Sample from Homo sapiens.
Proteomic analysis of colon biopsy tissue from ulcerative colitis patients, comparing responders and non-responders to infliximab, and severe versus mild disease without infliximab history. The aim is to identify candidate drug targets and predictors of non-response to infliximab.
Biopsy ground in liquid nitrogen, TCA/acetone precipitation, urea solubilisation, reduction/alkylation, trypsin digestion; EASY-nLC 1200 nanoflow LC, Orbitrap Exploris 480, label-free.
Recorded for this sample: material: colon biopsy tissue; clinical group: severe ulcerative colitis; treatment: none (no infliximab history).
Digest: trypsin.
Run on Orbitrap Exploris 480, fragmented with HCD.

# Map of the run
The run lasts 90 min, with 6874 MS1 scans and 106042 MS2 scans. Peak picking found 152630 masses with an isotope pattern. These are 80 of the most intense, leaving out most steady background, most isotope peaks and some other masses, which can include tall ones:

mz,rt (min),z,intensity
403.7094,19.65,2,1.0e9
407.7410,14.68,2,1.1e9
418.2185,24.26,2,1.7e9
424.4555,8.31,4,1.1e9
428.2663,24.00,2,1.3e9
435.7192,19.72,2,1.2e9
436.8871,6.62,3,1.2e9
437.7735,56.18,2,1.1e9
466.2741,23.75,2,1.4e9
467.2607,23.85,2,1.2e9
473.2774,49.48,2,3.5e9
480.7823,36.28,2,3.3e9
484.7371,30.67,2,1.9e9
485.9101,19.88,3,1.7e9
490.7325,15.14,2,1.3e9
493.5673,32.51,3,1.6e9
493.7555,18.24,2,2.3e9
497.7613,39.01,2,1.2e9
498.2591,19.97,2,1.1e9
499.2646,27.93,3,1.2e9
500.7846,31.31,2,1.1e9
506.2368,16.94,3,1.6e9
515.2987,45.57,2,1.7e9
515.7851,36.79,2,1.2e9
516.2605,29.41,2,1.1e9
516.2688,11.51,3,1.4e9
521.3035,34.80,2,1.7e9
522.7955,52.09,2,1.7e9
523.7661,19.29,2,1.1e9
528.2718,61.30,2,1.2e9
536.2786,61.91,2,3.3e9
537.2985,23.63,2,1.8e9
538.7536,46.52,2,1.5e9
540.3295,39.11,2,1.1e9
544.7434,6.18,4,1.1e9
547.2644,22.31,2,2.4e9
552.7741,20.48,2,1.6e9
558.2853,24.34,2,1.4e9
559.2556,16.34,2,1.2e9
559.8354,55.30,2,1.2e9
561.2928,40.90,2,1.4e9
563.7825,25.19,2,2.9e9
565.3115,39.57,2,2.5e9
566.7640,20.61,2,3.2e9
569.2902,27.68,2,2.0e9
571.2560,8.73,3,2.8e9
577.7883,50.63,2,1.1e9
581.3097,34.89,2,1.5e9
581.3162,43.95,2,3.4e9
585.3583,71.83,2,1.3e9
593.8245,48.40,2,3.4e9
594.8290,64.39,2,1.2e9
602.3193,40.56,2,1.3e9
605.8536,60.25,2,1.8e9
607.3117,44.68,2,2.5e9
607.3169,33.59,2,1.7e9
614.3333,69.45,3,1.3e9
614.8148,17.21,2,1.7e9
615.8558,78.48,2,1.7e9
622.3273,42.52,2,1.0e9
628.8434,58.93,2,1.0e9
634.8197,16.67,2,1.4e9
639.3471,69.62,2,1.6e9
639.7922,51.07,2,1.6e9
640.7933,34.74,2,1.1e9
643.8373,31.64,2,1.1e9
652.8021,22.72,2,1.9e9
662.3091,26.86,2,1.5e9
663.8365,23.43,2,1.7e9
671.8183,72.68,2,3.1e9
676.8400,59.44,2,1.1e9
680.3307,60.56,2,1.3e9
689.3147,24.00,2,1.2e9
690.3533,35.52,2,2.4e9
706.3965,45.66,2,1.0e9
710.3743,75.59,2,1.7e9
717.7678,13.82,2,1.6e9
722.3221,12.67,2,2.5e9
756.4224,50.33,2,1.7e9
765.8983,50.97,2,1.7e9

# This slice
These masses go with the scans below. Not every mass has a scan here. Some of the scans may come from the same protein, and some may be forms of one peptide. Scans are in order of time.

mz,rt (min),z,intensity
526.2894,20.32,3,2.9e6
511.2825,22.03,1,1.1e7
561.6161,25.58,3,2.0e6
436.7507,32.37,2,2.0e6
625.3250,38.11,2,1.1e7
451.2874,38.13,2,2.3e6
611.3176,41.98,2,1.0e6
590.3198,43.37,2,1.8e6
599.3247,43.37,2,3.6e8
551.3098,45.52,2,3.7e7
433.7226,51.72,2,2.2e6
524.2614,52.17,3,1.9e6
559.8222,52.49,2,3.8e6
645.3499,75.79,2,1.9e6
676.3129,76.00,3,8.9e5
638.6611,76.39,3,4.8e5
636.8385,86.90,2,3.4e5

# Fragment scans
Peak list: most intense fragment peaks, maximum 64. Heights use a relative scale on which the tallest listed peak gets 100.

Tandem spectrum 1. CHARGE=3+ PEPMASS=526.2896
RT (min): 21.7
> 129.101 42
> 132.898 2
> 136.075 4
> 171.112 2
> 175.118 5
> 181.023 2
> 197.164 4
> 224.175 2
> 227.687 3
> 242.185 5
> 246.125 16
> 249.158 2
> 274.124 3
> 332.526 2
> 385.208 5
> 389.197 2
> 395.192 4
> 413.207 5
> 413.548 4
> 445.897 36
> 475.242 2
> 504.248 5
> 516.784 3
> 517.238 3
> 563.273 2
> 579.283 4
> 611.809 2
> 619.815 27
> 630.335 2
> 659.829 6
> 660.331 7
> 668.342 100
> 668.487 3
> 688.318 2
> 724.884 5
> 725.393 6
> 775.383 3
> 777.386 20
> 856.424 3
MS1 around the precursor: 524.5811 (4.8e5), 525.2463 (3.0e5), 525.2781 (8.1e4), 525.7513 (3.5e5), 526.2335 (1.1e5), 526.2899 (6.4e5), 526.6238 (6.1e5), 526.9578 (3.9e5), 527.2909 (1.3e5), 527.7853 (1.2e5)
Rank 1: KIPPERPEMLPNR
Match probability: 99%
Identified fragments:
> 129.101 42 unknown
> 132.898 2 unknown
> 136.075 4 unknown
> 171.112 2 unknown
> 175.118 5 y(1)
> 181.023 2 unknown
> 197.164 4 unknown
> 224.175 2 b(2)-H2O
> 227.687 3 unknown
> 242.185 5 b(2)
> 246.125 16 unknown
> 249.158 2 unknown
> 274.124 3 unknown
> 332.526 2 unknown
> 385.208 5 unknown
> 389.197 2 unknown
> 395.192 4 unknown
> 413.207 5 unknown
> 413.548 4 y(10)+++
> 445.897 36 y(11)+++
> 475.242 2 unknown
> 504.248 5 unknown
> 516.784 3 unknown
> 517.238 3 unknown
> 563.273 2 unknown
> 579.283 4 unknown
> 611.809 2 unknown
> 619.815 27 y(10)++
> 630.335 2 y(5)
> 659.829 6 y(11)-NH3++
> 660.331 7 y(11)-NH3++ M+1
> 668.342 100 y(11)++
> 668.487 3 unknown
> 688.318 2 unknown
> 724.884 5 y(12)++
> 725.393 6 unknown
> 775.383 3 unknown
> 777.386 20 unknown
> 856.424 3 y(7)

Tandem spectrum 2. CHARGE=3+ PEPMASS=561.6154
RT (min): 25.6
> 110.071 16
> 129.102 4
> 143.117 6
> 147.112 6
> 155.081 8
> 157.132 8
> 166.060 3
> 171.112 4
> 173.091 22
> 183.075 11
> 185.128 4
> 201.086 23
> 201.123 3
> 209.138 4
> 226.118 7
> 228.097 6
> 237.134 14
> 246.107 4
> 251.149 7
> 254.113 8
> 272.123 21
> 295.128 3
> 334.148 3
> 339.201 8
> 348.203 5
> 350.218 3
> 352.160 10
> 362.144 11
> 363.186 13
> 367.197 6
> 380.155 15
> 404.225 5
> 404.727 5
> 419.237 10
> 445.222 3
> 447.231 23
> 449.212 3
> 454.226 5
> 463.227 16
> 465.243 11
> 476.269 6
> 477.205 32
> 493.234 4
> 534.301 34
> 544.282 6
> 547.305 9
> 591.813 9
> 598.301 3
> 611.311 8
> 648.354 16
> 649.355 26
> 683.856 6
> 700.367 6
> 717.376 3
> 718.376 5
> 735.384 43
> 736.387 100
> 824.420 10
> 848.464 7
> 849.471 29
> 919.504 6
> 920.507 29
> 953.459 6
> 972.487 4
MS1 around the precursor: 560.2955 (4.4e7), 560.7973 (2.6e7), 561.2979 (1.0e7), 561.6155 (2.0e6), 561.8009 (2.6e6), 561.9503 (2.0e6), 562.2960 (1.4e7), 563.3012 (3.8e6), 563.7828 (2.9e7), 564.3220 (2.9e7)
Rank 1: SSAAPSPLSSSLGTAGHR
Match probability: 60%
Identified fragments:
> 110.071 16 immonium H
> 129.102 4 unknown
> 143.117 6 unknown
> 147.112 6 unknown
> 155.081 8 unknown
> 157.132 8 unknown
> 166.060 3 unknown
> 171.112 4 unknown
> 173.091 22 unknown
> 183.075 11 unknown
> 185.128 4 unknown
> 201.086 23 unknown
> 201.123 3 unknown
> 209.138 4 unknown
> 226.118 7 unknown
> 228.097 6 b(3)-H2O
> 237.134 14 unknown
> 246.107 4 b(3)
> 251.149 7 unknown
> 254.113 8 unknown
> 272.123 21 unknown
> 295.128 3 unknown
> 334.148 3 unknown
> 339.201 8 unknown
> 348.203 5 unknown
> 350.218 3 unknown
> 352.160 10 unknown
> 362.144 11 unknown
> 363.186 13 unknown
> 367.197 6 unknown
> 380.155 15 unknown
> 404.225 5 unknown
> 404.727 5 unknown
> 419.237 10 unknown
> 445.222 3 unknown
> 447.231 23 unknown
> 449.212 3 unknown
> 454.226 5 unknown
> 463.227 16 unknown
> 465.243 11 unknown
> 476.269 6 unknown
> 477.205 32 unknown
> 493.234 4 unknown
> 534.301 34 unknown
> 544.282 6 unknown
> 547.305 9 unknown
> 591.813 9 y(12)++
> 598.301 3 y(6)
> 611.311 8 unknown
> 648.354 16 unknown
> 649.355 26 unknown
> 683.856 6 y(14)++
> 700.367 6 unknown
> 717.376 3 unknown
> 718.376 5 unknown
> 735.384 43 unknown
> 736.387 100 unknown
> 824.420 10 unknown
> 848.464 7 unknown
> 849.471 29 unknown
> 919.504 6 unknown
> 920.507 29 unknown
> 953.459 6 unknown
> 972.487 4 y(10)

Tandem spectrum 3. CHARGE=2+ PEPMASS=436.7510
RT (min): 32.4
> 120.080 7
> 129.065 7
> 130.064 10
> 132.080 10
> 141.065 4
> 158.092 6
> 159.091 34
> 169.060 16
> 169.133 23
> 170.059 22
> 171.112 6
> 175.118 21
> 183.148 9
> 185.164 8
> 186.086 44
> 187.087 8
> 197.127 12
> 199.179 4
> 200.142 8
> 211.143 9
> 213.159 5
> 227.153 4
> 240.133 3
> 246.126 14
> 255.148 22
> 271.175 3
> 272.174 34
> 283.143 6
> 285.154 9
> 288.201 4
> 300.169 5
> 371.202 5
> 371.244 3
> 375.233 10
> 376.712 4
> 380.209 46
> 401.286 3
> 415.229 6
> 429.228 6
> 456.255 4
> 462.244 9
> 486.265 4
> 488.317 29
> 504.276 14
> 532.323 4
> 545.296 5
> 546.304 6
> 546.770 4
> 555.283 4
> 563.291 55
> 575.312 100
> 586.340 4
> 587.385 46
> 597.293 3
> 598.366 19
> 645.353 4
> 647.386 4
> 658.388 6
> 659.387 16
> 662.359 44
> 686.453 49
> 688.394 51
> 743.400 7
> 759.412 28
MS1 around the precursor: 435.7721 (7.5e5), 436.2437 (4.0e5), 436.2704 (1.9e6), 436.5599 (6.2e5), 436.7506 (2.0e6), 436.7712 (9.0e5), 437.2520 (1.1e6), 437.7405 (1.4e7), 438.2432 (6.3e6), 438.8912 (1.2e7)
Rank 1: LPVTTWR
Match probability: 50%
Other contenders: IPVTTWR, 50%
These differ only by I and L, which have the same mass.
Identified fragments, assuming the first:
> 120.080 7 unknown
> 129.065 7 unknown
> 130.064 10 unknown
> 132.080 10 unknown
> 141.065 4 unknown
> 158.092 6 y(1)-NH3
> 159.091 34 immonium W
> 169.060 16 unknown
> 169.133 23 unknown
> 170.059 22 unknown
> 171.112 6 unknown
> 175.118 21 y(1)
> 183.148 9 a(2)
> 185.164 8 unknown
> 186.086 44 unknown
> 187.087 8 unknown
> 197.127 12 unknown
> 199.179 4 unknown
> 200.142 8 unknown
> 211.143 9 b(2)
> 213.159 5 unknown
> 227.153 4 unknown
> 240.133 3 unknown
> 246.126 14 unknown
> 255.148 22 unknown
> 271.175 3 unknown
> 272.174 34 unknown
> 283.143 6 unknown
> 285.154 9 unknown
> 288.201 4 unknown
> 300.169 5 unknown
> 371.202 5 y(6)-H2O++
> 371.244 3 unknown
> 375.233 10 unknown
> 376.712 4 unknown
> 380.209 46 y(6)++
> 401.286 3 unknown
> 415.229 6 unknown
> 429.228 6 unknown
> 456.255 4 unknown
> 462.244 9 y(3)
> 486.265 4 unknown
> 488.317 29 unknown
> 504.276 14 unknown
> 532.323 4 unknown
> 545.296 5 unknown
> 546.304 6 unknown
> 546.770 4 unknown
> 555.283 4 unknown
> 563.291 55 y(4)
> 575.312 100 unknown
> 586.340 4 unknown
> 587.385 46 unknown
> 597.293 3 unknown
> 598.366 19 unknown
> 645.353 4 unknown
> 647.386 4 unknown
> 658.388 6 unknown
> 659.387 16 unknown
> 662.359 44 y(5)
> 686.453 49 unknown
> 688.394 51 unknown
> 743.400 7 unknown
> 759.412 28 y(6)
Likely interfering peptide: GQVVSLIR/2 at m/z 436.27, with 186.086 (b(2)), 285.154 (b(3)), 288.201 (y(2)), 401.286 (y(3)), 488.317 (y(4)), 587.385 (y(5)), 686.453 (y(6))

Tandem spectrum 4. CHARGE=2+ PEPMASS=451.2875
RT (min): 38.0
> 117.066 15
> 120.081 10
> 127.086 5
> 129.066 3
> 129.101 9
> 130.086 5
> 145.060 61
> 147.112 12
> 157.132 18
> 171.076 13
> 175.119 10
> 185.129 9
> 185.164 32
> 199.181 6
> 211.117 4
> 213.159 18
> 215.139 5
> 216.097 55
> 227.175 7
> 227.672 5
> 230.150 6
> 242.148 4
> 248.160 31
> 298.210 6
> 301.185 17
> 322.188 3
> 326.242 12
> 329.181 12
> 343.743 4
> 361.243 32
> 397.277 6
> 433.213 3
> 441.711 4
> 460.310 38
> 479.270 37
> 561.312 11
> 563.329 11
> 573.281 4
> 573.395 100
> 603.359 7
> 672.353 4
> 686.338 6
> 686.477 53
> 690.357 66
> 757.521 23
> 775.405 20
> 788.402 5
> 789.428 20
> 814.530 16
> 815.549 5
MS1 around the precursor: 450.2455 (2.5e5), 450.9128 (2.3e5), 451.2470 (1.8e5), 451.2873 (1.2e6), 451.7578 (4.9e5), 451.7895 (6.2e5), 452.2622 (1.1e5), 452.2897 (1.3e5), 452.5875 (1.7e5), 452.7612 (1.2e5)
Rank 1: SGAIIVLTK
Match probability: 99%
Identified fragments:
> 117.066 15 a(2)
> 120.081 10 unknown
> 127.086 5 unknown
> 129.066 3 internal GA
> 129.101 9 y(1)-H2O
> 130.086 5 y(1)-NH3
> 145.060 61 b(2)
> 147.112 12 y(1)
> 157.132 18 internal AI-CO
> 171.076 13 unknown
> 175.119 10 unknown
> 185.129 9 internal AI
> 185.164 32 internal IV-CO
> 199.181 6 internal II-CO
> 211.117 4 unknown
> 213.159 18 internal IV
> 215.139 5 internal LT
> 216.097 55 b(3)
> 227.175 7 internal II
> 227.672 5 unknown
> 230.150 6 y(2)-H2O
> 242.148 4 internal GAI
> 248.160 31 y(2)
> 298.210 6 internal AII
> 301.185 17 a(4)
> 322.188 3 unknown
> 326.242 12 internal IIV
> 329.181 12 b(4)
> 343.743 4 y(6)++
> 361.243 32 y(3)
> 397.277 6 internal AIIV
> 433.213 3 unknown
> 441.711 4 unknown
> 460.310 38 y(4)
> 479.270 37 unknown
> 561.312 11 unknown
> 563.329 11 unknown
> 573.281 4 unknown
> 573.395 100 y(5)
> 603.359 7 unknown
> 672.353 4 unknown
> 686.338 6 unknown
> 686.477 53 y(6)
> 690.357 66 unknown
> 757.521 23 y(7)
> 775.405 20 unknown
> 788.402 5 unknown
> 789.428 20 unknown
> 814.530 16 y(8)
> 815.549 5 unknown

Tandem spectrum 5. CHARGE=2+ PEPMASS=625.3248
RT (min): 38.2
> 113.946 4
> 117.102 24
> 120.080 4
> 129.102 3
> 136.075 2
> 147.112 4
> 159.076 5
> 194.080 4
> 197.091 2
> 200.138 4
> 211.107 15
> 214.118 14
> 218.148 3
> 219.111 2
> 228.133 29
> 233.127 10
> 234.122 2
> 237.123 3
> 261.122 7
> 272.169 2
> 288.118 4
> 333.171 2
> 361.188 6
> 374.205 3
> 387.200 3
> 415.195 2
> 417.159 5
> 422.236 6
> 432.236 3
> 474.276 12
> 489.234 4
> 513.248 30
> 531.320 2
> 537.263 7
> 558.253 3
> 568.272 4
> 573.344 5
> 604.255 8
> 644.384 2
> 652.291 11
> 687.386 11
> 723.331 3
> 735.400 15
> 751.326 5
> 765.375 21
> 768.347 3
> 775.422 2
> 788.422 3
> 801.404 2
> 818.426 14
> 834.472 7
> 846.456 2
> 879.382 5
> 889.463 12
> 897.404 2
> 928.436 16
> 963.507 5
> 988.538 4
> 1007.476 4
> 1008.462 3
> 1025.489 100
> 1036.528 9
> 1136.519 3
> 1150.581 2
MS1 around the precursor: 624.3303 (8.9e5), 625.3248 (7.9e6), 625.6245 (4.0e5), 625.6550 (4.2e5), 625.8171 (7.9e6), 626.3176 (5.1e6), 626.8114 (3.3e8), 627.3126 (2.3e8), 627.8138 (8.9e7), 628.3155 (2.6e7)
Rank 1: VNFAMNVGK(+43.01)AR
Match probability: 90%
Identified fragments:
> 113.946 4 unknown
> 117.102 24 unknown
> 120.080 4 immonium F
> 129.102 3 unknown
> 136.075 2 unknown
> 147.112 4 unknown
> 159.076 5 unknown
> 194.080 4 unknown
> 197.091 2 b(2)-NH3
> 200.138 4 unknown
> 211.107 15 unknown
> 214.118 14 b(2)
> 218.148 3 unknown
> 219.111 2 unknown
> 228.133 29 unknown
> 233.127 10 unknown
> 234.122 2 unknown
> 237.123 3 unknown
> 261.122 7 unknown
> 272.169 2 unknown
> 288.118 4 unknown
> 333.171 2 unknown
> 361.188 6 b(3)
> 374.205 3 unknown
> 387.200 3 unknown
> 415.195 2 b(4)-NH3
> 417.159 5 unknown
> 422.236 6 unknown
> 432.236 3 unknown
> 474.276 12 y(4)
> 489.234 4 unknown
> 513.248 30 unknown
> 531.320 2 unknown
> 537.263 7 unknown
> 558.253 3 unknown
> 568.272 4 unknown
> 573.344 5 y(5)
> 604.255 8 unknown
> 644.384 2 unknown
> 652.291 11 unknown
> 687.386 11 y(6)
> 723.331 3 unknown
> 735.400 15 unknown
> 751.326 5 unknown
> 765.375 21 unknown
> 768.347 3 unknown
> 775.422 2 unknown
> 788.422 3 unknown
> 801.404 2 y(7)-NH3
> 818.426 14 y(7)
> 834.472 7 unknown
> 846.456 2 unknown
> 879.382 5 unknown
> 889.463 12 y(8)
> 897.404 2 unknown
> 928.436 16 unknown
> 963.507 5 unknown
> 988.538 4 unknown
> 1007.476 4 unknown
> 1008.462 3 unknown
> 1025.489 100 unknown
> 1036.528 9 y(9)
> 1136.519 3 unknown
> 1150.581 2 y(10)

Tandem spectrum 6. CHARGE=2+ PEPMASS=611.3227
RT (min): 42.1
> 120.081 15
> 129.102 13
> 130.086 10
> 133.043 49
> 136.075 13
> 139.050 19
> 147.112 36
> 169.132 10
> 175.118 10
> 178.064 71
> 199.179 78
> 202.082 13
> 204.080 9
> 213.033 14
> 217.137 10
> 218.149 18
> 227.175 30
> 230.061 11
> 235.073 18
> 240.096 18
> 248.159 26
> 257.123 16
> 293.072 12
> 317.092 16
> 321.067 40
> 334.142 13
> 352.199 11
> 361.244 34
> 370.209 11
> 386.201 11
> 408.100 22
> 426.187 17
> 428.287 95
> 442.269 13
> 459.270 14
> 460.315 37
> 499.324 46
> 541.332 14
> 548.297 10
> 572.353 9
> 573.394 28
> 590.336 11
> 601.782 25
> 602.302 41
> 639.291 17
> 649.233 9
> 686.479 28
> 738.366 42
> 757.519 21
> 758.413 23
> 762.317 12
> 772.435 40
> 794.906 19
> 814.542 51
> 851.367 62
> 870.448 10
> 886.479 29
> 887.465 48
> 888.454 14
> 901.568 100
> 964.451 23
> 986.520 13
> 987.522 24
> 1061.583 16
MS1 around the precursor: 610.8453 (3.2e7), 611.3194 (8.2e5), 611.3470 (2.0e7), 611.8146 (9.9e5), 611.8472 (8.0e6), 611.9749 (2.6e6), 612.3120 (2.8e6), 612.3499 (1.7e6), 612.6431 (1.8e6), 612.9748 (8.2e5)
Against scan 4, this peptide measures about 320.07 Da heavier. Shared peaks include that scan's y(1), y(2), y(3), y(4), y(5), y(6), y(7) and y(8).
Rank 1: C(+57.02)C(+57.02)SGAIIVLTK
Match probability: 90%
Identified fragments:
> 120.081 15 unknown
> 129.102 13 y(1)-H2O
> 130.086 10 y(1)-NH3
> 133.043 49 a(1)
> 136.075 13 unknown
> 139.050 19 unknown
> 147.112 36 y(1)
> 169.132 10 unknown
> 175.118 10 unknown
> 178.064 71 unknown
> 199.179 78 unknown
> 202.082 13 unknown
> 204.080 9 unknown
> 213.033 14 unknown
> 217.137 10 unknown
> 218.149 18 unknown
> 227.175 30 unknown
> 230.061 11 unknown
> 235.073 18 unknown
> 240.096 18 unknown
> 248.159 26 y(2)
> 257.123 16 unknown
> 293.072 12 a(2)
> 317.092 16 unknown
> 321.067 40 b(2)
> 334.142 13 unknown
> 352.199 11 unknown
> 361.244 34 y(3)
> 370.209 11 unknown
> 386.201 11 unknown
> 408.100 22 b(3)
> 426.187 17 unknown
> 428.287 95 unknown
> 442.269 13 unknown
> 459.270 14 unknown
> 460.315 37 y(4)
> 499.324 46 unknown
> 541.332 14 unknown
> 548.297 10 unknown
> 572.353 9 unknown
> 573.394 28 y(5)
> 590.336 11 unknown
> 601.782 25 unknown
> 602.302 41 unknown
> 639.291 17 unknown
> 649.233 9 b(6)
> 686.479 28 y(6)
> 738.366 42 unknown
> 757.519 21 y(7)
> 758.413 23 unknown
> 762.317 12 b(7)
> 772.435 40 unknown
> 794.906 19 unknown
> 814.542 51 y(8)
> 851.367 62 unknown
> 870.448 10 unknown
> 886.479 29 unknown
> 887.465 48 unknown
> 888.454 14 unknown
> 901.568 100 y(9)
> 964.451 23 unknown
> 986.520 13 unknown
> 987.522 24 unknown
> 1061.583 16 y(10)
Likely interfering peptide: M(+15.99)SVEADINGLR/2 at m/z 610.80, with 175.118 (y(1)), 235.073 (b(2)), 334.142 (b(3)), 572.353 (y(5)), 758.413 (y(7)), 986.520 (y(9))

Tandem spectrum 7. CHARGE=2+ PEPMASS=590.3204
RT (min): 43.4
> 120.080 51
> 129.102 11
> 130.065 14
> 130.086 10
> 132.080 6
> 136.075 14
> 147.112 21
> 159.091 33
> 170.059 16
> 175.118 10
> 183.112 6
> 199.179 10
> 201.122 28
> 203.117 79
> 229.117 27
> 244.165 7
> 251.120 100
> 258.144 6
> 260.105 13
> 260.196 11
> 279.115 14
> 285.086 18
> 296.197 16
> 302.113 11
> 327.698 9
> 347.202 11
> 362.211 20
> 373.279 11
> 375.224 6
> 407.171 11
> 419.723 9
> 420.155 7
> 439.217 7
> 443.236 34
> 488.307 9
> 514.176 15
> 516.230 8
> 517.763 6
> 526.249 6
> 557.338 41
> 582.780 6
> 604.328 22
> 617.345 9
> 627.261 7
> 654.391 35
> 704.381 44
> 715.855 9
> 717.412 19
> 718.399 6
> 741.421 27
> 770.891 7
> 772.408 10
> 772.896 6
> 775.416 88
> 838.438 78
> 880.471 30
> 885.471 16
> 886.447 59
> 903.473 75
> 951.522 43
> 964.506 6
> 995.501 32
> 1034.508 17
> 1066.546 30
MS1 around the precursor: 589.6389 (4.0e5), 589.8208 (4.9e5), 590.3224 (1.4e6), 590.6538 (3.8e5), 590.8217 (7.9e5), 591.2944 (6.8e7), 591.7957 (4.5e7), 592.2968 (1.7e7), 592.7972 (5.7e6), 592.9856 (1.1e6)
Rank 1: LDID(-18.01)SPPITAR
Match probability: 90%
Identified fragments:
> 120.080 51 unknown
> 129.102 11 unknown
> 130.065 14 unknown
> 130.086 10 unknown
> 132.080 6 unknown
> 136.075 14 unknown
> 147.112 21 unknown
> 159.091 33 unknown
> 170.059 16 unknown
> 175.118 10 y(1)
> 183.112 6 unknown
> 199.179 10 unknown
> 201.122 28 a(2)
> 203.117 79 unknown
> 229.117 27 b(2)
> 244.165 7 unknown
> 251.120 100 unknown
> 258.144 6 unknown
> 260.105 13 unknown
> 260.196 11 unknown
> 279.115 14 unknown
> 285.086 18 unknown
> 296.197 16 unknown
> 302.113 11 unknown
> 327.698 9 y(6)++
> 347.202 11 y(3)
> 362.211 20 y(7)-H2O++
> 373.279 11 unknown
> 375.224 6 unknown
> 407.171 11 unknown
> 419.723 9 y(8)++
> 420.155 7 unknown
> 439.217 7 b(4)
> 443.236 34 unknown
> 488.307 9 unknown
> 514.176 15 unknown
> 516.230 8 unknown
> 517.763 6 unknown
> 526.249 6 b(5)
> 557.338 41 y(5)
> 582.780 6 unknown
> 604.328 22 unknown
> 617.345 9 unknown
> 627.261 7 unknown
> 654.391 35 y(6)
> 704.381 44 unknown
> 715.855 9 unknown
> 717.412 19 unknown
> 718.399 6 unknown
> 741.421 27 y(7)
> 770.891 7 unknown
> 772.408 10 unknown
> 772.896 6 unknown
> 775.416 88 unknown
> 838.438 78 y(8)
> 880.471 30 unknown
> 885.471 16 unknown
> 886.447 59 unknown
> 903.473 75 unknown
> 951.522 43 y(9)
> 964.506 6 unknown
> 995.501 32 unknown
> 1034.508 17 unknown
> 1066.546 30 y(10)

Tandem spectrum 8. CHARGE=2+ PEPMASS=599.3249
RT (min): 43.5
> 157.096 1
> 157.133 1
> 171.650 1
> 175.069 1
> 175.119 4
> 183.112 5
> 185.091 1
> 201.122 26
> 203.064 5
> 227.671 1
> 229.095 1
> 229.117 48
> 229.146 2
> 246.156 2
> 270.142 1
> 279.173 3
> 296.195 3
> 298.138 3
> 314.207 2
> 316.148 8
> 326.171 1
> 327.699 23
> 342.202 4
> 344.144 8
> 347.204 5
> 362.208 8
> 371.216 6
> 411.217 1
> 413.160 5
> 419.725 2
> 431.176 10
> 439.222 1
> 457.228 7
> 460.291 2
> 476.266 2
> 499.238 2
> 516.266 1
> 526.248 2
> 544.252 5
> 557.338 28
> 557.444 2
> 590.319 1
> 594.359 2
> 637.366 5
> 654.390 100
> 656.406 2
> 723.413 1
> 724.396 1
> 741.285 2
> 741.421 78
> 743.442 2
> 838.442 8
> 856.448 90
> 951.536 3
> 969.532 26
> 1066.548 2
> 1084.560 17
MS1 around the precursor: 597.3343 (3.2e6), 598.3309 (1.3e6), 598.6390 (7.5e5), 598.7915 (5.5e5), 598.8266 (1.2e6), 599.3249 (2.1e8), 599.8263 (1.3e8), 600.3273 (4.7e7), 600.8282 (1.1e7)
Against scan 7, this peptide measures about 18.01 Da heavier. Shared peaks include scan 7's b(2), y(1), y(3), y(5), y(6), y(6)++ and y(7). Shifted by that mass: scan 7's b(4) to 457.228, y(8) to 856.448, y(9) to 969.532, y(10) to 1084.560.
Rank 1: LDIDSPPITAR
Match probability: 99%
Identified fragments:
> 157.096 1 internal SP-CO
> 157.133 1 unknown
> 171.650 1 unknown
> 175.069 1 internal DS-CO
> 175.119 4 y(1)
> 183.112 5 unknown
> 185.091 1 internal SP
> 201.122 26 a(2)
> 203.064 5 internal DS
> 227.671 1 unknown
> 229.095 1 unknown
> 229.117 48 b(2)
> 229.146 2 unknown
> 246.156 2 y(2)
> 270.142 1 unknown
> 279.173 3 y(5)++
> 296.195 3 unknown
> 298.138 3 internal IDS-H2O
> 314.207 2 a(3)
> 316.148 8 internal IDS
> 326.171 1 unknown
> 327.699 23 y(6)++
> 342.202 4 b(3)
> 344.144 8 internal DID
> 347.204 5 y(3)
> 362.208 8 y(7)-H2O++
> 371.216 6 y(7)++
> 411.217 1 unknown
> 413.160 5 unknown
> 419.725 2 y(8)-H2O++
> 431.176 10 internal DIDS
> 439.222 1 b(4)-H2O
> 457.228 7 b(4)
> 460.291 2 y(4)
> 476.266 2 y(9)-H2O++
> 499.238 2 unknown
> 516.266 1 unknown
> 526.248 2 b(5)-H2O
> 544.252 5 unknown
> 557.338 28 y(5)
> 557.444 2 unknown
> 590.319 1 p-H2O++
> 594.359 2 unknown
> 637.366 5 y(6)-NH3
> 654.390 100 y(6)
> 656.406 2 unknown
> 723.413 1 y(7)-H2O
> 724.396 1 y(7)-NH3
> 741.285 2 unknown
> 741.421 78 y(7)
> 743.442 2 unknown
> 838.442 8 y(8)-H2O
> 856.448 90 y(8)
> 951.536 3 unknown
> 969.532 26 y(9)
> 1066.548 2 y(10)-H2O
> 1084.560 17 y(10)

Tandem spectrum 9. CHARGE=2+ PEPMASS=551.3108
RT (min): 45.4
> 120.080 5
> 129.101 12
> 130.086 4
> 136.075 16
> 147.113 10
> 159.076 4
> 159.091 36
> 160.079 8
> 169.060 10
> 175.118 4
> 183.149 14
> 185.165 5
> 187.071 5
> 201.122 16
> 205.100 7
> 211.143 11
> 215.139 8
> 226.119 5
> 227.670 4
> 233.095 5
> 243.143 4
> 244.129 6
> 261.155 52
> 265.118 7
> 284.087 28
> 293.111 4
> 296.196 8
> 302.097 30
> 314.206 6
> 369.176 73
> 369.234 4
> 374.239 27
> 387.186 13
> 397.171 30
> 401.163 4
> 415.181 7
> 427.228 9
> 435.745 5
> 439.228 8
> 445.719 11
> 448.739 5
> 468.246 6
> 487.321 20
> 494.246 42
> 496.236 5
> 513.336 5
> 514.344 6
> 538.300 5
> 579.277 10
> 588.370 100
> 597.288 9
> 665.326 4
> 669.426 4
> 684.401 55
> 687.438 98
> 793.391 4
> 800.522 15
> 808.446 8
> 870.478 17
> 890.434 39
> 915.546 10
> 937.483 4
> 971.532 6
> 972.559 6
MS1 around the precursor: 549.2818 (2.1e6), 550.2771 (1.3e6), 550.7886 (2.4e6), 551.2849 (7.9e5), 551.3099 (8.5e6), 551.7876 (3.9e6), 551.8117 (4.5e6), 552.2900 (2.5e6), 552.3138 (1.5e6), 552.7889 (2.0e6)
Rank 1: EGDIVTLINK
Match probability: 99%
Identified fragments:
> 120.080 5 unknown
> 129.101 12 y(1)-H2O
> 130.086 4 y(1)-NH3
> 136.075 16 unknown
> 147.113 10 y(1)
> 159.076 4 a(2)
> 159.091 36 unknown
> 160.079 8 unknown
> 169.060 10 b(2)-H2O
> 175.118 4 unknown
> 183.149 14 unknown
> 185.165 5 unknown
> 187.071 5 b(2)
> 201.122 16 internal VT
> 205.100 7 unknown
> 211.143 11 unknown
> 215.139 8 internal TL
> 226.119 5 unknown
> 227.670 4 unknown
> 233.095 5 unknown
> 243.143 4 y(2)-H2O
> 244.129 6 y(2)-NH3
> 261.155 52 y(2)
> 265.118 7 unknown
> 284.087 28 b(3)-H2O
> 293.111 4 unknown
> 296.196 8 internal IVT-H2O
> 302.097 30 b(3)
> 314.206 6 internal IVT
> 369.176 73 unknown
> 369.234 4 unknown
> 374.239 27 y(3)
> 387.186 13 a(4)
> 397.171 30 b(4)-H2O
> 401.163 4 unknown
> 415.181 7 b(4)
> 427.228 9 unknown
> 435.745 5 unknown
> 439.228 8 unknown
> 445.719 11 unknown
> 448.739 5 unknown
> 468.246 6 unknown
> 487.321 20 y(4)
> 494.246 42 unknown
> 496.236 5 b(5)-H2O
> 513.336 5 unknown
> 514.344 6 unknown
> 538.300 5 unknown
> 579.277 10 unknown
> 588.370 100 y(5)
> 597.288 9 b(6)-H2O
> 665.326 4 unknown
> 669.426 4 y(6)-H2O
> 684.401 55 unknown
> 687.438 98 y(6)
> 793.391 4 unknown
> 800.522 15 y(7)
> 808.446 8 unknown
> 870.478 17 unknown
> 890.434 39 unknown
> 915.546 10 y(8)
> 937.483 4 unknown
> 971.532 6 unknown
> 972.559 6 unknown

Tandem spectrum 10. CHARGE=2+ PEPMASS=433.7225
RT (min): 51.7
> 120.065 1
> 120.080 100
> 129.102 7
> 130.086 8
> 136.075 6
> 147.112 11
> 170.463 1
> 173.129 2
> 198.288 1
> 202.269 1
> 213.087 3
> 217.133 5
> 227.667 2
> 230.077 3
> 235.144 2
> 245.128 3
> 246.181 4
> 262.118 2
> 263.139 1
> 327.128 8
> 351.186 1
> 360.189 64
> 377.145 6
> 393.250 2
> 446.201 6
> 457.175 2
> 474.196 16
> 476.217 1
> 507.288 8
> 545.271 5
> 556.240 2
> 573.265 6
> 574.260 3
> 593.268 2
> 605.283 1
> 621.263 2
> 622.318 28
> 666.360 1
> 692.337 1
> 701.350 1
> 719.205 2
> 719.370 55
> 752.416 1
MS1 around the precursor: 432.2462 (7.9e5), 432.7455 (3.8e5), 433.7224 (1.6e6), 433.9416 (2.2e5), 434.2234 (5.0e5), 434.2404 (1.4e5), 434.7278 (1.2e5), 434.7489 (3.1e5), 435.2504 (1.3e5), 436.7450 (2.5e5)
Rank 1: FPDNFVK
Match probability: 99%
Identified fragments:
> 120.065 1 unknown
> 120.080 100 immonium F
> 129.102 7 y(1)-H2O
> 130.086 8 y(1)-NH3
> 136.075 6 unknown
> 147.112 11 y(1)
> 170.463 1 unknown
> 173.129 2 unknown
> 198.288 1 unknown
> 202.269 1 unknown
> 213.087 3 internal PD
> 217.133 5 a(2)
> 227.667 2 unknown
> 230.077 3 internal DN
> 235.144 2 unknown
> 245.128 3 b(2)
> 246.181 4 y(2)
> 262.118 2 internal NF
> 263.139 1 unknown
> 327.128 8 internal PDN
> 351.186 1 y(6)-H2O++
> 360.189 64 y(6)++
> 377.145 6 internal DNF
> 393.250 2 y(3)
> 446.201 6 a(4)
> 457.175 2 b(4)-NH3
> 474.196 16 b(4)
> 476.217 1 unknown
> 507.288 8 y(4)
> 545.271 5 unknown
> 556.240 2 unknown
> 573.265 6 internal PDNFV
> 574.260 3 unknown
> 593.268 2 a(5)
> 605.283 1 y(5)-NH3
> 621.263 2 b(5)
> 622.318 28 y(5)
> 666.360 1 unknown
> 692.337 1 unknown
> 701.350 1 y(6)-H2O
> 719.205 2 unknown
> 719.370 55 y(6)
> 752.416 1 unknown

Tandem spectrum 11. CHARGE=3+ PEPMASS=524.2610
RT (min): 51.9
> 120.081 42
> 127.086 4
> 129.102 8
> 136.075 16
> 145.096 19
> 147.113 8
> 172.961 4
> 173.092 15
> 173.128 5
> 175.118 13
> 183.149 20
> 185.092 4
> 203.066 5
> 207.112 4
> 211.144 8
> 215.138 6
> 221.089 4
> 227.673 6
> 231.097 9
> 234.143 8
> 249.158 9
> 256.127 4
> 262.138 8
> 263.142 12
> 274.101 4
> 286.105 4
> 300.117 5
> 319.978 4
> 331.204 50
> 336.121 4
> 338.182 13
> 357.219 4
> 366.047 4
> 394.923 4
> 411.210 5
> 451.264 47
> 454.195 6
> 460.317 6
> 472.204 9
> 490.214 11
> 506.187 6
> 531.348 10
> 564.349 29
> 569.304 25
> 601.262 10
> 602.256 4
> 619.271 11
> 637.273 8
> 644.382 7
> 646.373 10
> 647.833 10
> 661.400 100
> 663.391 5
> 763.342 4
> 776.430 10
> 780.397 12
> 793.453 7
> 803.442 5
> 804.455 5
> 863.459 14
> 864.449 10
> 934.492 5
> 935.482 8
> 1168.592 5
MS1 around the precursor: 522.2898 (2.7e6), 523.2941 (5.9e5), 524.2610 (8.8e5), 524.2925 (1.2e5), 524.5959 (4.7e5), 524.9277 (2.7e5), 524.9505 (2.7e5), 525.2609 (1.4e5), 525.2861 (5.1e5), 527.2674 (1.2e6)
Rank 1: TATESFASDPILYR
Match probability: 99%
Identified fragments:
> 120.081 42 immonium F
> 127.086 4 unknown
> 129.102 8 unknown
> 136.075 16 immonium Y
> 145.096 19 a(2)
> 147.113 8 unknown
> 172.961 4 unknown
> 173.092 15 b(2)
> 173.128 5 unknown
> 175.118 13 y(1)
> 183.149 20 internal PI-CO
> 185.092 4 unknown
> 203.066 5 internal SD
> 207.112 4 unknown
> 211.144 8 internal PI
> 215.138 6 unknown
> 221.089 4 unknown
> 227.673 6 unknown
> 231.097 9 internal TE
> 234.143 8 unknown
> 249.158 9 unknown
> 256.127 4 b(3)-H2O
> 262.138 8 unknown
> 263.142 12 unknown
> 274.101 4 internal ASD
> 286.105 4 unknown
> 300.117 5 internal SDP
> 319.978 4 unknown
> 331.204 50 y(5)++
> 336.121 4 unknown
> 338.182 13 y(2)
> 357.219 4 unknown
> 366.047 4 unknown
> 394.923 4 unknown
> 411.210 5 unknown
> 451.264 47 y(3)
> 454.195 6 unknown
> 460.317 6 unknown
> 472.204 9 b(5)-H2O
> 490.214 11 b(5)
> 506.187 6 unknown
> 531.348 10 unknown
> 564.349 29 y(4)
> 569.304 25 unknown
> 601.262 10 unknown
> 602.256 4 unknown
> 619.271 11 b(6)-H2O
> 637.273 8 b(6)
> 644.382 7 y(5)-NH3
> 646.373 10 unknown
> 647.833 10 unknown
> 661.400 100 y(5)
> 663.391 5 unknown
> 763.342 4 unknown
> 776.430 10 y(6)
> 780.397 12 unknown
> 793.453 7 unknown
> 803.442 5 unknown
> 804.455 5 unknown
> 863.459 14 y(7)
> 864.449 10 unknown
> 934.492 5 y(8)
> 935.482 8 unknown
> 1168.592 5 y(10)

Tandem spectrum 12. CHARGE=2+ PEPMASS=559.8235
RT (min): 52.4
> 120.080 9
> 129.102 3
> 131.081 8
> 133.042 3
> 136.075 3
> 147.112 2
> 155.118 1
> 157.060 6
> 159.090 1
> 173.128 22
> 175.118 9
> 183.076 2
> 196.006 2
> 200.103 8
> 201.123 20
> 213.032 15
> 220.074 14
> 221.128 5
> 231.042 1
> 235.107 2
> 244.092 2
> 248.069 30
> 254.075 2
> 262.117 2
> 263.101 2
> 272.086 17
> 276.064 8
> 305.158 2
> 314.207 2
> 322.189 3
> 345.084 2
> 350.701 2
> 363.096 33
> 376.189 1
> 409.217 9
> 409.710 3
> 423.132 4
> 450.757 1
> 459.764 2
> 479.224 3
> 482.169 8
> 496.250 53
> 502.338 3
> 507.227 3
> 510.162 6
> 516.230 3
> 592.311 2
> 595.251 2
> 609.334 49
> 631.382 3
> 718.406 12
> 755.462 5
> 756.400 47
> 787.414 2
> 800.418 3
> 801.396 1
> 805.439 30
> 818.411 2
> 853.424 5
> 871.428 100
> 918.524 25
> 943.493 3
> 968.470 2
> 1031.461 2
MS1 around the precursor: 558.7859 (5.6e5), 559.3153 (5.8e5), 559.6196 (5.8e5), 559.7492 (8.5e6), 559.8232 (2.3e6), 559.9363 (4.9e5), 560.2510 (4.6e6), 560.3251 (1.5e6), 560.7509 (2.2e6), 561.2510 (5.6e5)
Rank 1: SLLSSETILR
Match probability: 99%
Identified fragments:
> 120.080 9 unknown
> 129.102 3 unknown
> 131.081 8 unknown
> 133.042 3 unknown
> 136.075 3 unknown
> 147.112 2 unknown
> 155.118 1 unknown
> 157.060 6 unknown
> 159.090 1 unknown
> 173.128 22 a(2)
> 175.118 9 y(1)
> 183.076 2 unknown
> 196.006 2 unknown
> 200.103 8 unknown
> 201.123 20 b(2)
> 213.032 15 unknown
> 220.074 14 unknown
> 221.128 5 unknown
> 231.042 1 unknown
> 235.107 2 unknown
> 244.092 2 unknown
> 248.069 30 unknown
> 254.075 2 unknown
> 262.117 2 unknown
> 263.101 2 unknown
> 272.086 17 unknown
> 276.064 8 unknown
> 305.158 2 unknown
> 314.207 2 b(3)
> 322.189 3 unknown
> 345.084 2 unknown
> 350.701 2 y(6)-H2O++
> 363.096 33 unknown
> 376.189 1 unknown
> 409.217 9 unknown
> 409.710 3 unknown
> 423.132 4 unknown
> 450.757 1 y(8)-H2O++
> 459.764 2 y(8)++
> 479.224 3 unknown
> 482.169 8 unknown
> 496.250 53 unknown
> 502.338 3 y(4)
> 507.227 3 unknown
> 510.162 6 unknown
> 516.230 3 unknown
> 592.311 2 unknown
> 595.251 2 unknown
> 609.334 49 unknown
> 631.382 3 y(5)
> 718.406 12 y(6)
> 755.462 5 unknown
> 756.400 47 unknown
> 787.414 2 unknown
> 800.418 3 unknown
> 801.396 1 unknown
> 805.439 30 y(7)
> 818.411 2 unknown
> 853.424 5 unknown
> 871.428 100 unknown
> 918.524 25 y(8)
> 943.493 3 unknown
> 968.470 2 unknown
> 1031.461 2 unknown

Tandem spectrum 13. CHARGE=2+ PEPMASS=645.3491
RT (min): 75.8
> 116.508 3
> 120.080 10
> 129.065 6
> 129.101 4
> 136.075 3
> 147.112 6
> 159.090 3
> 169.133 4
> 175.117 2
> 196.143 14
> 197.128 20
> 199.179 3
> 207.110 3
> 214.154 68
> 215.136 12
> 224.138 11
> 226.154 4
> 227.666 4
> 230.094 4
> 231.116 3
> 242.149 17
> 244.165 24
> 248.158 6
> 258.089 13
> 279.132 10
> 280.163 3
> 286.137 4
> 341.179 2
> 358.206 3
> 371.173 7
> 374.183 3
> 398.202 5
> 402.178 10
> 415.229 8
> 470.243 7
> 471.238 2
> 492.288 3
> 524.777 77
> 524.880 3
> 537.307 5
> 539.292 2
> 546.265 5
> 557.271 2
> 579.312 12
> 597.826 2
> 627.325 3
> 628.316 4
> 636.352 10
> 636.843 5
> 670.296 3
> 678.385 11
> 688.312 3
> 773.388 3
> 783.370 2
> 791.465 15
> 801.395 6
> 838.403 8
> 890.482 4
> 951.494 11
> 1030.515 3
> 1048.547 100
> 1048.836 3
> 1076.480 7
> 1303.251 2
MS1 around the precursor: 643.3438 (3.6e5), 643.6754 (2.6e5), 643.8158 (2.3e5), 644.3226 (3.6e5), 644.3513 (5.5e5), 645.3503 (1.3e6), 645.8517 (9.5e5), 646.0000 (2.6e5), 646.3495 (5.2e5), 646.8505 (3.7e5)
Rank 1: QIPC(+57.02)IVSMLTK
Match probability: 99%
Identified fragments:
> 116.508 3 unknown
> 120.080 10 unknown
> 129.065 6 unknown
> 129.101 4 y(1)-H2O
> 136.075 3 unknown
> 147.112 6 y(1)
> 159.090 3 unknown
> 169.133 4 unknown
> 175.117 2 unknown
> 196.143 14 unknown
> 197.128 20 internal LT-H2O
> 199.179 3 unknown
> 207.110 3 unknown
> 214.154 68 a(2)
> 215.136 12 internal LT
> 224.138 11 b(2)-H2O
> 226.154 4 unknown
> 227.666 4 unknown
> 230.094 4 internal PC(+57.02)-CO
> 231.116 3 unknown
> 242.149 17 b(2)
> 244.165 24 unknown
> 248.158 6 y(2)
> 258.089 13 internal PC(+57.02)
> 279.132 10 unknown
> 280.163 3 unknown
> 286.137 4 unknown
> 341.179 2 unknown
> 358.206 3 unknown
> 371.173 7 internal IPC(+57.02)
> 374.183 3 unknown
> 398.202 5 unknown
> 402.178 10 unknown
> 415.229 8 unknown
> 470.243 7 internal PC(+57.02)IV
> 471.238 2 unknown
> 492.288 3 y(4)
> 524.777 77 y(9)++
> 524.880 3 unknown
> 537.307 5 unknown
> 539.292 2 unknown
> 546.265 5 unknown
> 557.271 2 internal PC(+57.02)IVS
> 579.312 12 y(5)
> 597.826 2 unknown
> 627.325 3 unknown
> 628.316 4 unknown
> 636.352 10 unknown
> 636.843 5 unknown
> 670.296 3 unknown
> 678.385 11 y(6)
> 688.312 3 internal PC(+57.02)IVSM
> 773.388 3 unknown
> 783.370 2 unknown
> 791.465 15 y(7)
> 801.395 6 unknown
> 838.403 8 unknown
> 890.482 4 unknown
> 951.494 11 y(8)
> 1030.515 3 unknown
> 1048.547 100 y(9)
> 1048.836 3 unknown
> 1076.480 7 unknown
> 1303.251 2 unknown

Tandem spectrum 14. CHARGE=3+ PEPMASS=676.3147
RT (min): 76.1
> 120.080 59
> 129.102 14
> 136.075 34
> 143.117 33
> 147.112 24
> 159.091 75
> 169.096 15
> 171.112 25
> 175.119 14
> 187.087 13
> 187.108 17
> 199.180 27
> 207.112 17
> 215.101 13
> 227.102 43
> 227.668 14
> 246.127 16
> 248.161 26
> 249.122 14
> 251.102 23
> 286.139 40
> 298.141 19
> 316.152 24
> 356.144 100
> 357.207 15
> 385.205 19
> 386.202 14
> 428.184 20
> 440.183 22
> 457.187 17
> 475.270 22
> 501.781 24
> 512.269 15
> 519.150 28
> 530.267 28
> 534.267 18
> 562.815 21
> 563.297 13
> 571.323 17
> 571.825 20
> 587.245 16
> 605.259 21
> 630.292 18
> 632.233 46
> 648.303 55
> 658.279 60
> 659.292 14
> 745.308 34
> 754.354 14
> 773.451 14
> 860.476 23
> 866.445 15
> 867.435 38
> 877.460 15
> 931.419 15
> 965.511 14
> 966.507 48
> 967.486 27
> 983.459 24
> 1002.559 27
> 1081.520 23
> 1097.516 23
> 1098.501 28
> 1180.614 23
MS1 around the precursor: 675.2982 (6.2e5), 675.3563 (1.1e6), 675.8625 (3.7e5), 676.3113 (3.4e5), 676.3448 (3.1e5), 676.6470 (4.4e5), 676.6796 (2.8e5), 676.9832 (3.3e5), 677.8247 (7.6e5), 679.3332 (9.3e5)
Rank 1: C(+57.02)DENILWLDYK(+43.01)NIC(+57.02)K
Match probability: 35%
Other contenders: C(+57.02)DENILWLDYKNIC(+57.02)K(+43.01), 5%
The peaks do not settle the modification site.
Identified fragments, assuming the first:
> 120.080 59 unknown
> 129.102 14 y(1)-H2O
> 136.075 34 immonium Y
> 143.117 33 unknown
> 147.112 24 y(1)
> 159.091 75 immonium W
> 169.096 15 unknown
> 171.112 25 unknown
> 175.119 14 unknown
> 187.087 13 unknown
> 187.108 17 unknown
> 199.180 27 unknown
> 207.112 17 unknown
> 215.101 13 unknown
> 227.102 43 unknown
> 227.668 14 unknown
> 246.127 16 unknown
> 248.161 26 unknown
> 249.122 14 unknown
> 251.102 23 unknown
> 286.139 40 unknown
> 298.141 19 unknown
> 316.152 24 unknown
> 356.144 100 unknown
> 357.207 15 unknown
> 385.205 19 unknown
> 386.202 14 unknown
> 428.184 20 unknown
> 440.183 22 unknown
> 457.187 17 unknown
> 475.270 22 unknown
> 501.781 24 unknown
> 512.269 15 unknown
> 519.150 28 b(4)
> 530.267 28 unknown
> 534.267 18 y(4)
> 562.815 21 unknown
> 563.297 13 unknown
> 571.323 17 unknown
> 571.825 20 unknown
> 587.245 16 unknown
> 605.259 21 unknown
> 630.292 18 unknown
> 632.233 46 b(5)
> 648.303 55 unknown
> 658.279 60 unknown
> 659.292 14 unknown
> 745.308 34 unknown
> 754.354 14 unknown
> 773.451 14 unknown
> 860.476 23 unknown
> 866.445 15 unknown
> 867.435 38 y(13)-H2O++
> 877.460 15 unknown
> 931.419 15 unknown
> 965.511 14 unknown
> 966.507 48 unknown
> 967.486 27 unknown
> 983.459 24 y(7)
> 1002.559 27 unknown
> 1081.520 23 unknown
> 1097.516 23 unknown
> 1098.501 28 unknown
> 1180.614 23 unknown

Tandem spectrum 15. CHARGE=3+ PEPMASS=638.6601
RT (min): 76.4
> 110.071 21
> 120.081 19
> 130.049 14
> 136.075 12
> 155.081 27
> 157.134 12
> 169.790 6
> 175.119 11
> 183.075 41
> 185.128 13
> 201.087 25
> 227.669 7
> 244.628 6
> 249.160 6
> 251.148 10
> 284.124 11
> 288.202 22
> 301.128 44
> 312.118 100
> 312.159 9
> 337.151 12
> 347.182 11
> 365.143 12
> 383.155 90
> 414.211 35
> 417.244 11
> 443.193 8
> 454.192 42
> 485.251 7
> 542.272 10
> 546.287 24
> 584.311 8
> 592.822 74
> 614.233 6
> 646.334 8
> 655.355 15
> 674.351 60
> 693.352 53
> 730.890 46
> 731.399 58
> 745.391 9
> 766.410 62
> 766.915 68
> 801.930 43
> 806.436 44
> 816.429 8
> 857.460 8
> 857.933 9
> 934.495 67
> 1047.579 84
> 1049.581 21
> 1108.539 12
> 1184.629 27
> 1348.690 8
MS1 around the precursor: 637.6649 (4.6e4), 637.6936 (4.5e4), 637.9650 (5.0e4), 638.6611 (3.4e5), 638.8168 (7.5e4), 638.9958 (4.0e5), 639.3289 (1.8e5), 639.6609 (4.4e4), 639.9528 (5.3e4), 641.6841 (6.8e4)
Rank 1: EAE(-18.01)AAIYHLQLFEELR
Match probability: 85%
Identified fragments:
> 110.071 21 immonium H
> 120.081 19 immonium F
> 130.049 14 unknown
> 136.075 12 immonium Y
> 155.081 27 unknown
> 157.134 12 internal AI-CO
> 169.790 6 unknown
> 175.119 11 y(1)
> 183.075 41 b(2)-H2O
> 185.128 13 internal AI
> 201.087 25 b(2)
> 227.669 7 unknown
> 244.628 6 unknown
> 249.160 6 unknown
> 251.148 10 internal HL
> 284.124 11 a(3)
> 288.202 22 y(2)
> 301.128 44 internal YH
> 312.118 100 b(3)
> 312.159 9 unknown
> 337.151 12 unknown
> 347.182 11 y(5)++
> 365.143 12 b(4)-H2O
> 383.155 90 b(4)
> 414.211 35 internal IYH
> 417.244 11 y(3)
> 443.193 8 unknown
> 454.192 42 b(5)
> 485.251 7 internal AIYH
> 542.272 10 internal YHLQ
> 546.287 24 y(4)
> 584.311 8 y(9)-NH3++
> 592.822 74 y(9)++
> 614.233 6 unknown
> 646.334 8 unknown
> 655.355 15 unknown
> 674.351 60 y(10)++
> 693.352 53 y(5)
> 730.890 46 y(11)++
> 731.399 58 unknown
> 745.391 9 unknown
> 766.410 62 y(12)++
> 766.915 68 y(12)++ M+1
> 801.930 43 y(13)++
> 806.436 44 y(6)
> 816.429 8 unknown
> 857.460 8 y(14)++
> 857.933 9 unknown
> 934.495 67 y(7)
> 1047.579 84 y(8)
> 1049.581 21 unknown
> 1108.539 12 b(10)
> 1184.629 27 y(9)
> 1348.690 8 unknown

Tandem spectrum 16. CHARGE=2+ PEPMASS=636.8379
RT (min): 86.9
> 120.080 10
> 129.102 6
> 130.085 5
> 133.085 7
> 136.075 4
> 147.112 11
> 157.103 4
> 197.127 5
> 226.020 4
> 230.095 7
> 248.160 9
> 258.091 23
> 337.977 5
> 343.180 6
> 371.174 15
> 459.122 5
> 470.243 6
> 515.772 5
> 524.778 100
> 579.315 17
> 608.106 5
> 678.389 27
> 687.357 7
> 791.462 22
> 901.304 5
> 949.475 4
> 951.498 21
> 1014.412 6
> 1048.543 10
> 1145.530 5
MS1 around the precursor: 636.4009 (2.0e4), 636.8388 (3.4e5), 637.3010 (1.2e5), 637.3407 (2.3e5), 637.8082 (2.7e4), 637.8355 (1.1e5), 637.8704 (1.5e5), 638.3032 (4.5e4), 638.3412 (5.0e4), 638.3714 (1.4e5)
Compared with scan 13, this peptide measures about 17.02 Da lighter. The peaks in common include scan 13's y(1), y(2), y(5), y(6), y(7), y(8), y(9) and y(9)++.
Rank 1: (-17.03)-QIPC(+57.02)IVSMLTK
Match probability: 99%
Identified fragments:
> 120.080 10 unknown
> 129.102 6 y(1)-H2O
> 130.085 5 y(1)-NH3
> 133.085 7 unknown
> 136.075 4 unknown
> 147.112 11 y(1)
> 157.103 4 unknown
> 197.127 5 a(2)
> 226.020 4 unknown
> 230.095 7 internal PC(+57.02)-CO
> 248.160 9 y(2)
> 258.091 23 internal PC(+57.02)
> 337.977 5 unknown
> 343.180 6 unknown
> 371.174 15 internal IPC(+57.02)
> 459.122 5 unknown
> 470.243 6 internal PC(+57.02)IV
> 515.772 5 y(9)-H2O++
> 524.778 100 y(9)++
> 579.315 17 y(5)
> 608.106 5 unknown
> 678.389 27 y(6)
> 687.357 7 unknown
> 791.462 22 y(7)
> 901.304 5 unknown
> 949.475 4 unknown
> 951.498 21 y(8)
> 1014.412 6 unknown
> 1048.543 10 y(9)
> 1145.530 5 unknown

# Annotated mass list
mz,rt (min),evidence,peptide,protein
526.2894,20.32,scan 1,KIPPERPEMLPNR,SH3KBP1
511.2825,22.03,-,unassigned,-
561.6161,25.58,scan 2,SSAAPSPLSSSLGTAGHR (uncertain),"SH3KBP1, if the peptide is right"
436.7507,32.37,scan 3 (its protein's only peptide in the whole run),LPVTTWR (I or L uncertain),FERMT1 (or a close relative) (rests on one peptide)
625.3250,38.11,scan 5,VNFAMNVGK(+43.01)AR,PKM
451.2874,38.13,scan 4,SGAIIVLTK,PKM
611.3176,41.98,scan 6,C(+57.02)C(+57.02)SGAIIVLTK,PKM
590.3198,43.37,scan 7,LDID(-18.01)SPPITAR,PKM
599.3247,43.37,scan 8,LDIDSPPITAR,PKM
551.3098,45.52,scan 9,EGDIVTLINK,SH3KBP1
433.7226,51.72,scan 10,FPDNFVK,SH3KBP1 (or a close relative)
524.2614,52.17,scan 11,TATESFASDPILYR,PKM
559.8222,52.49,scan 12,SLLSSETILR,SH3KBP1
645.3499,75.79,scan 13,QIPC(+57.02)IVSMLTK,CASP3
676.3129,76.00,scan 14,C(+57.02)DENILWLDYK(+43.01)NIC(+57.02)K (only a guess),"PKM, if the peptide is right"
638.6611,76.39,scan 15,EAE(-18.01)AAIYHLQLFEELR,PKM
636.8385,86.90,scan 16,(-17.03)-QIPC(+57.02)IVSMLTK,CASP3

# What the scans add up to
- Scans 1, 9, 10 and 12: 4 peptides of SH3 domain-containing kinase-binding protein 1 (SH3KBP1, Q96B97). These scans cover residues 82-91, 290-299, 318-324 and 363-375 of its 665 residues. 1 of the peptides could also come from a close relative. Scan 2 may belong here too.
- Scans 4, 5, 6, 7, 8, 11 and 15: 6 peptides of Pyruvate kinase PKM (PKM, P14618). These scans cover residues 33-43, 93-106, 384-399, 423-433 and 490-500 of its 531 residues. Scan 14 may belong here too.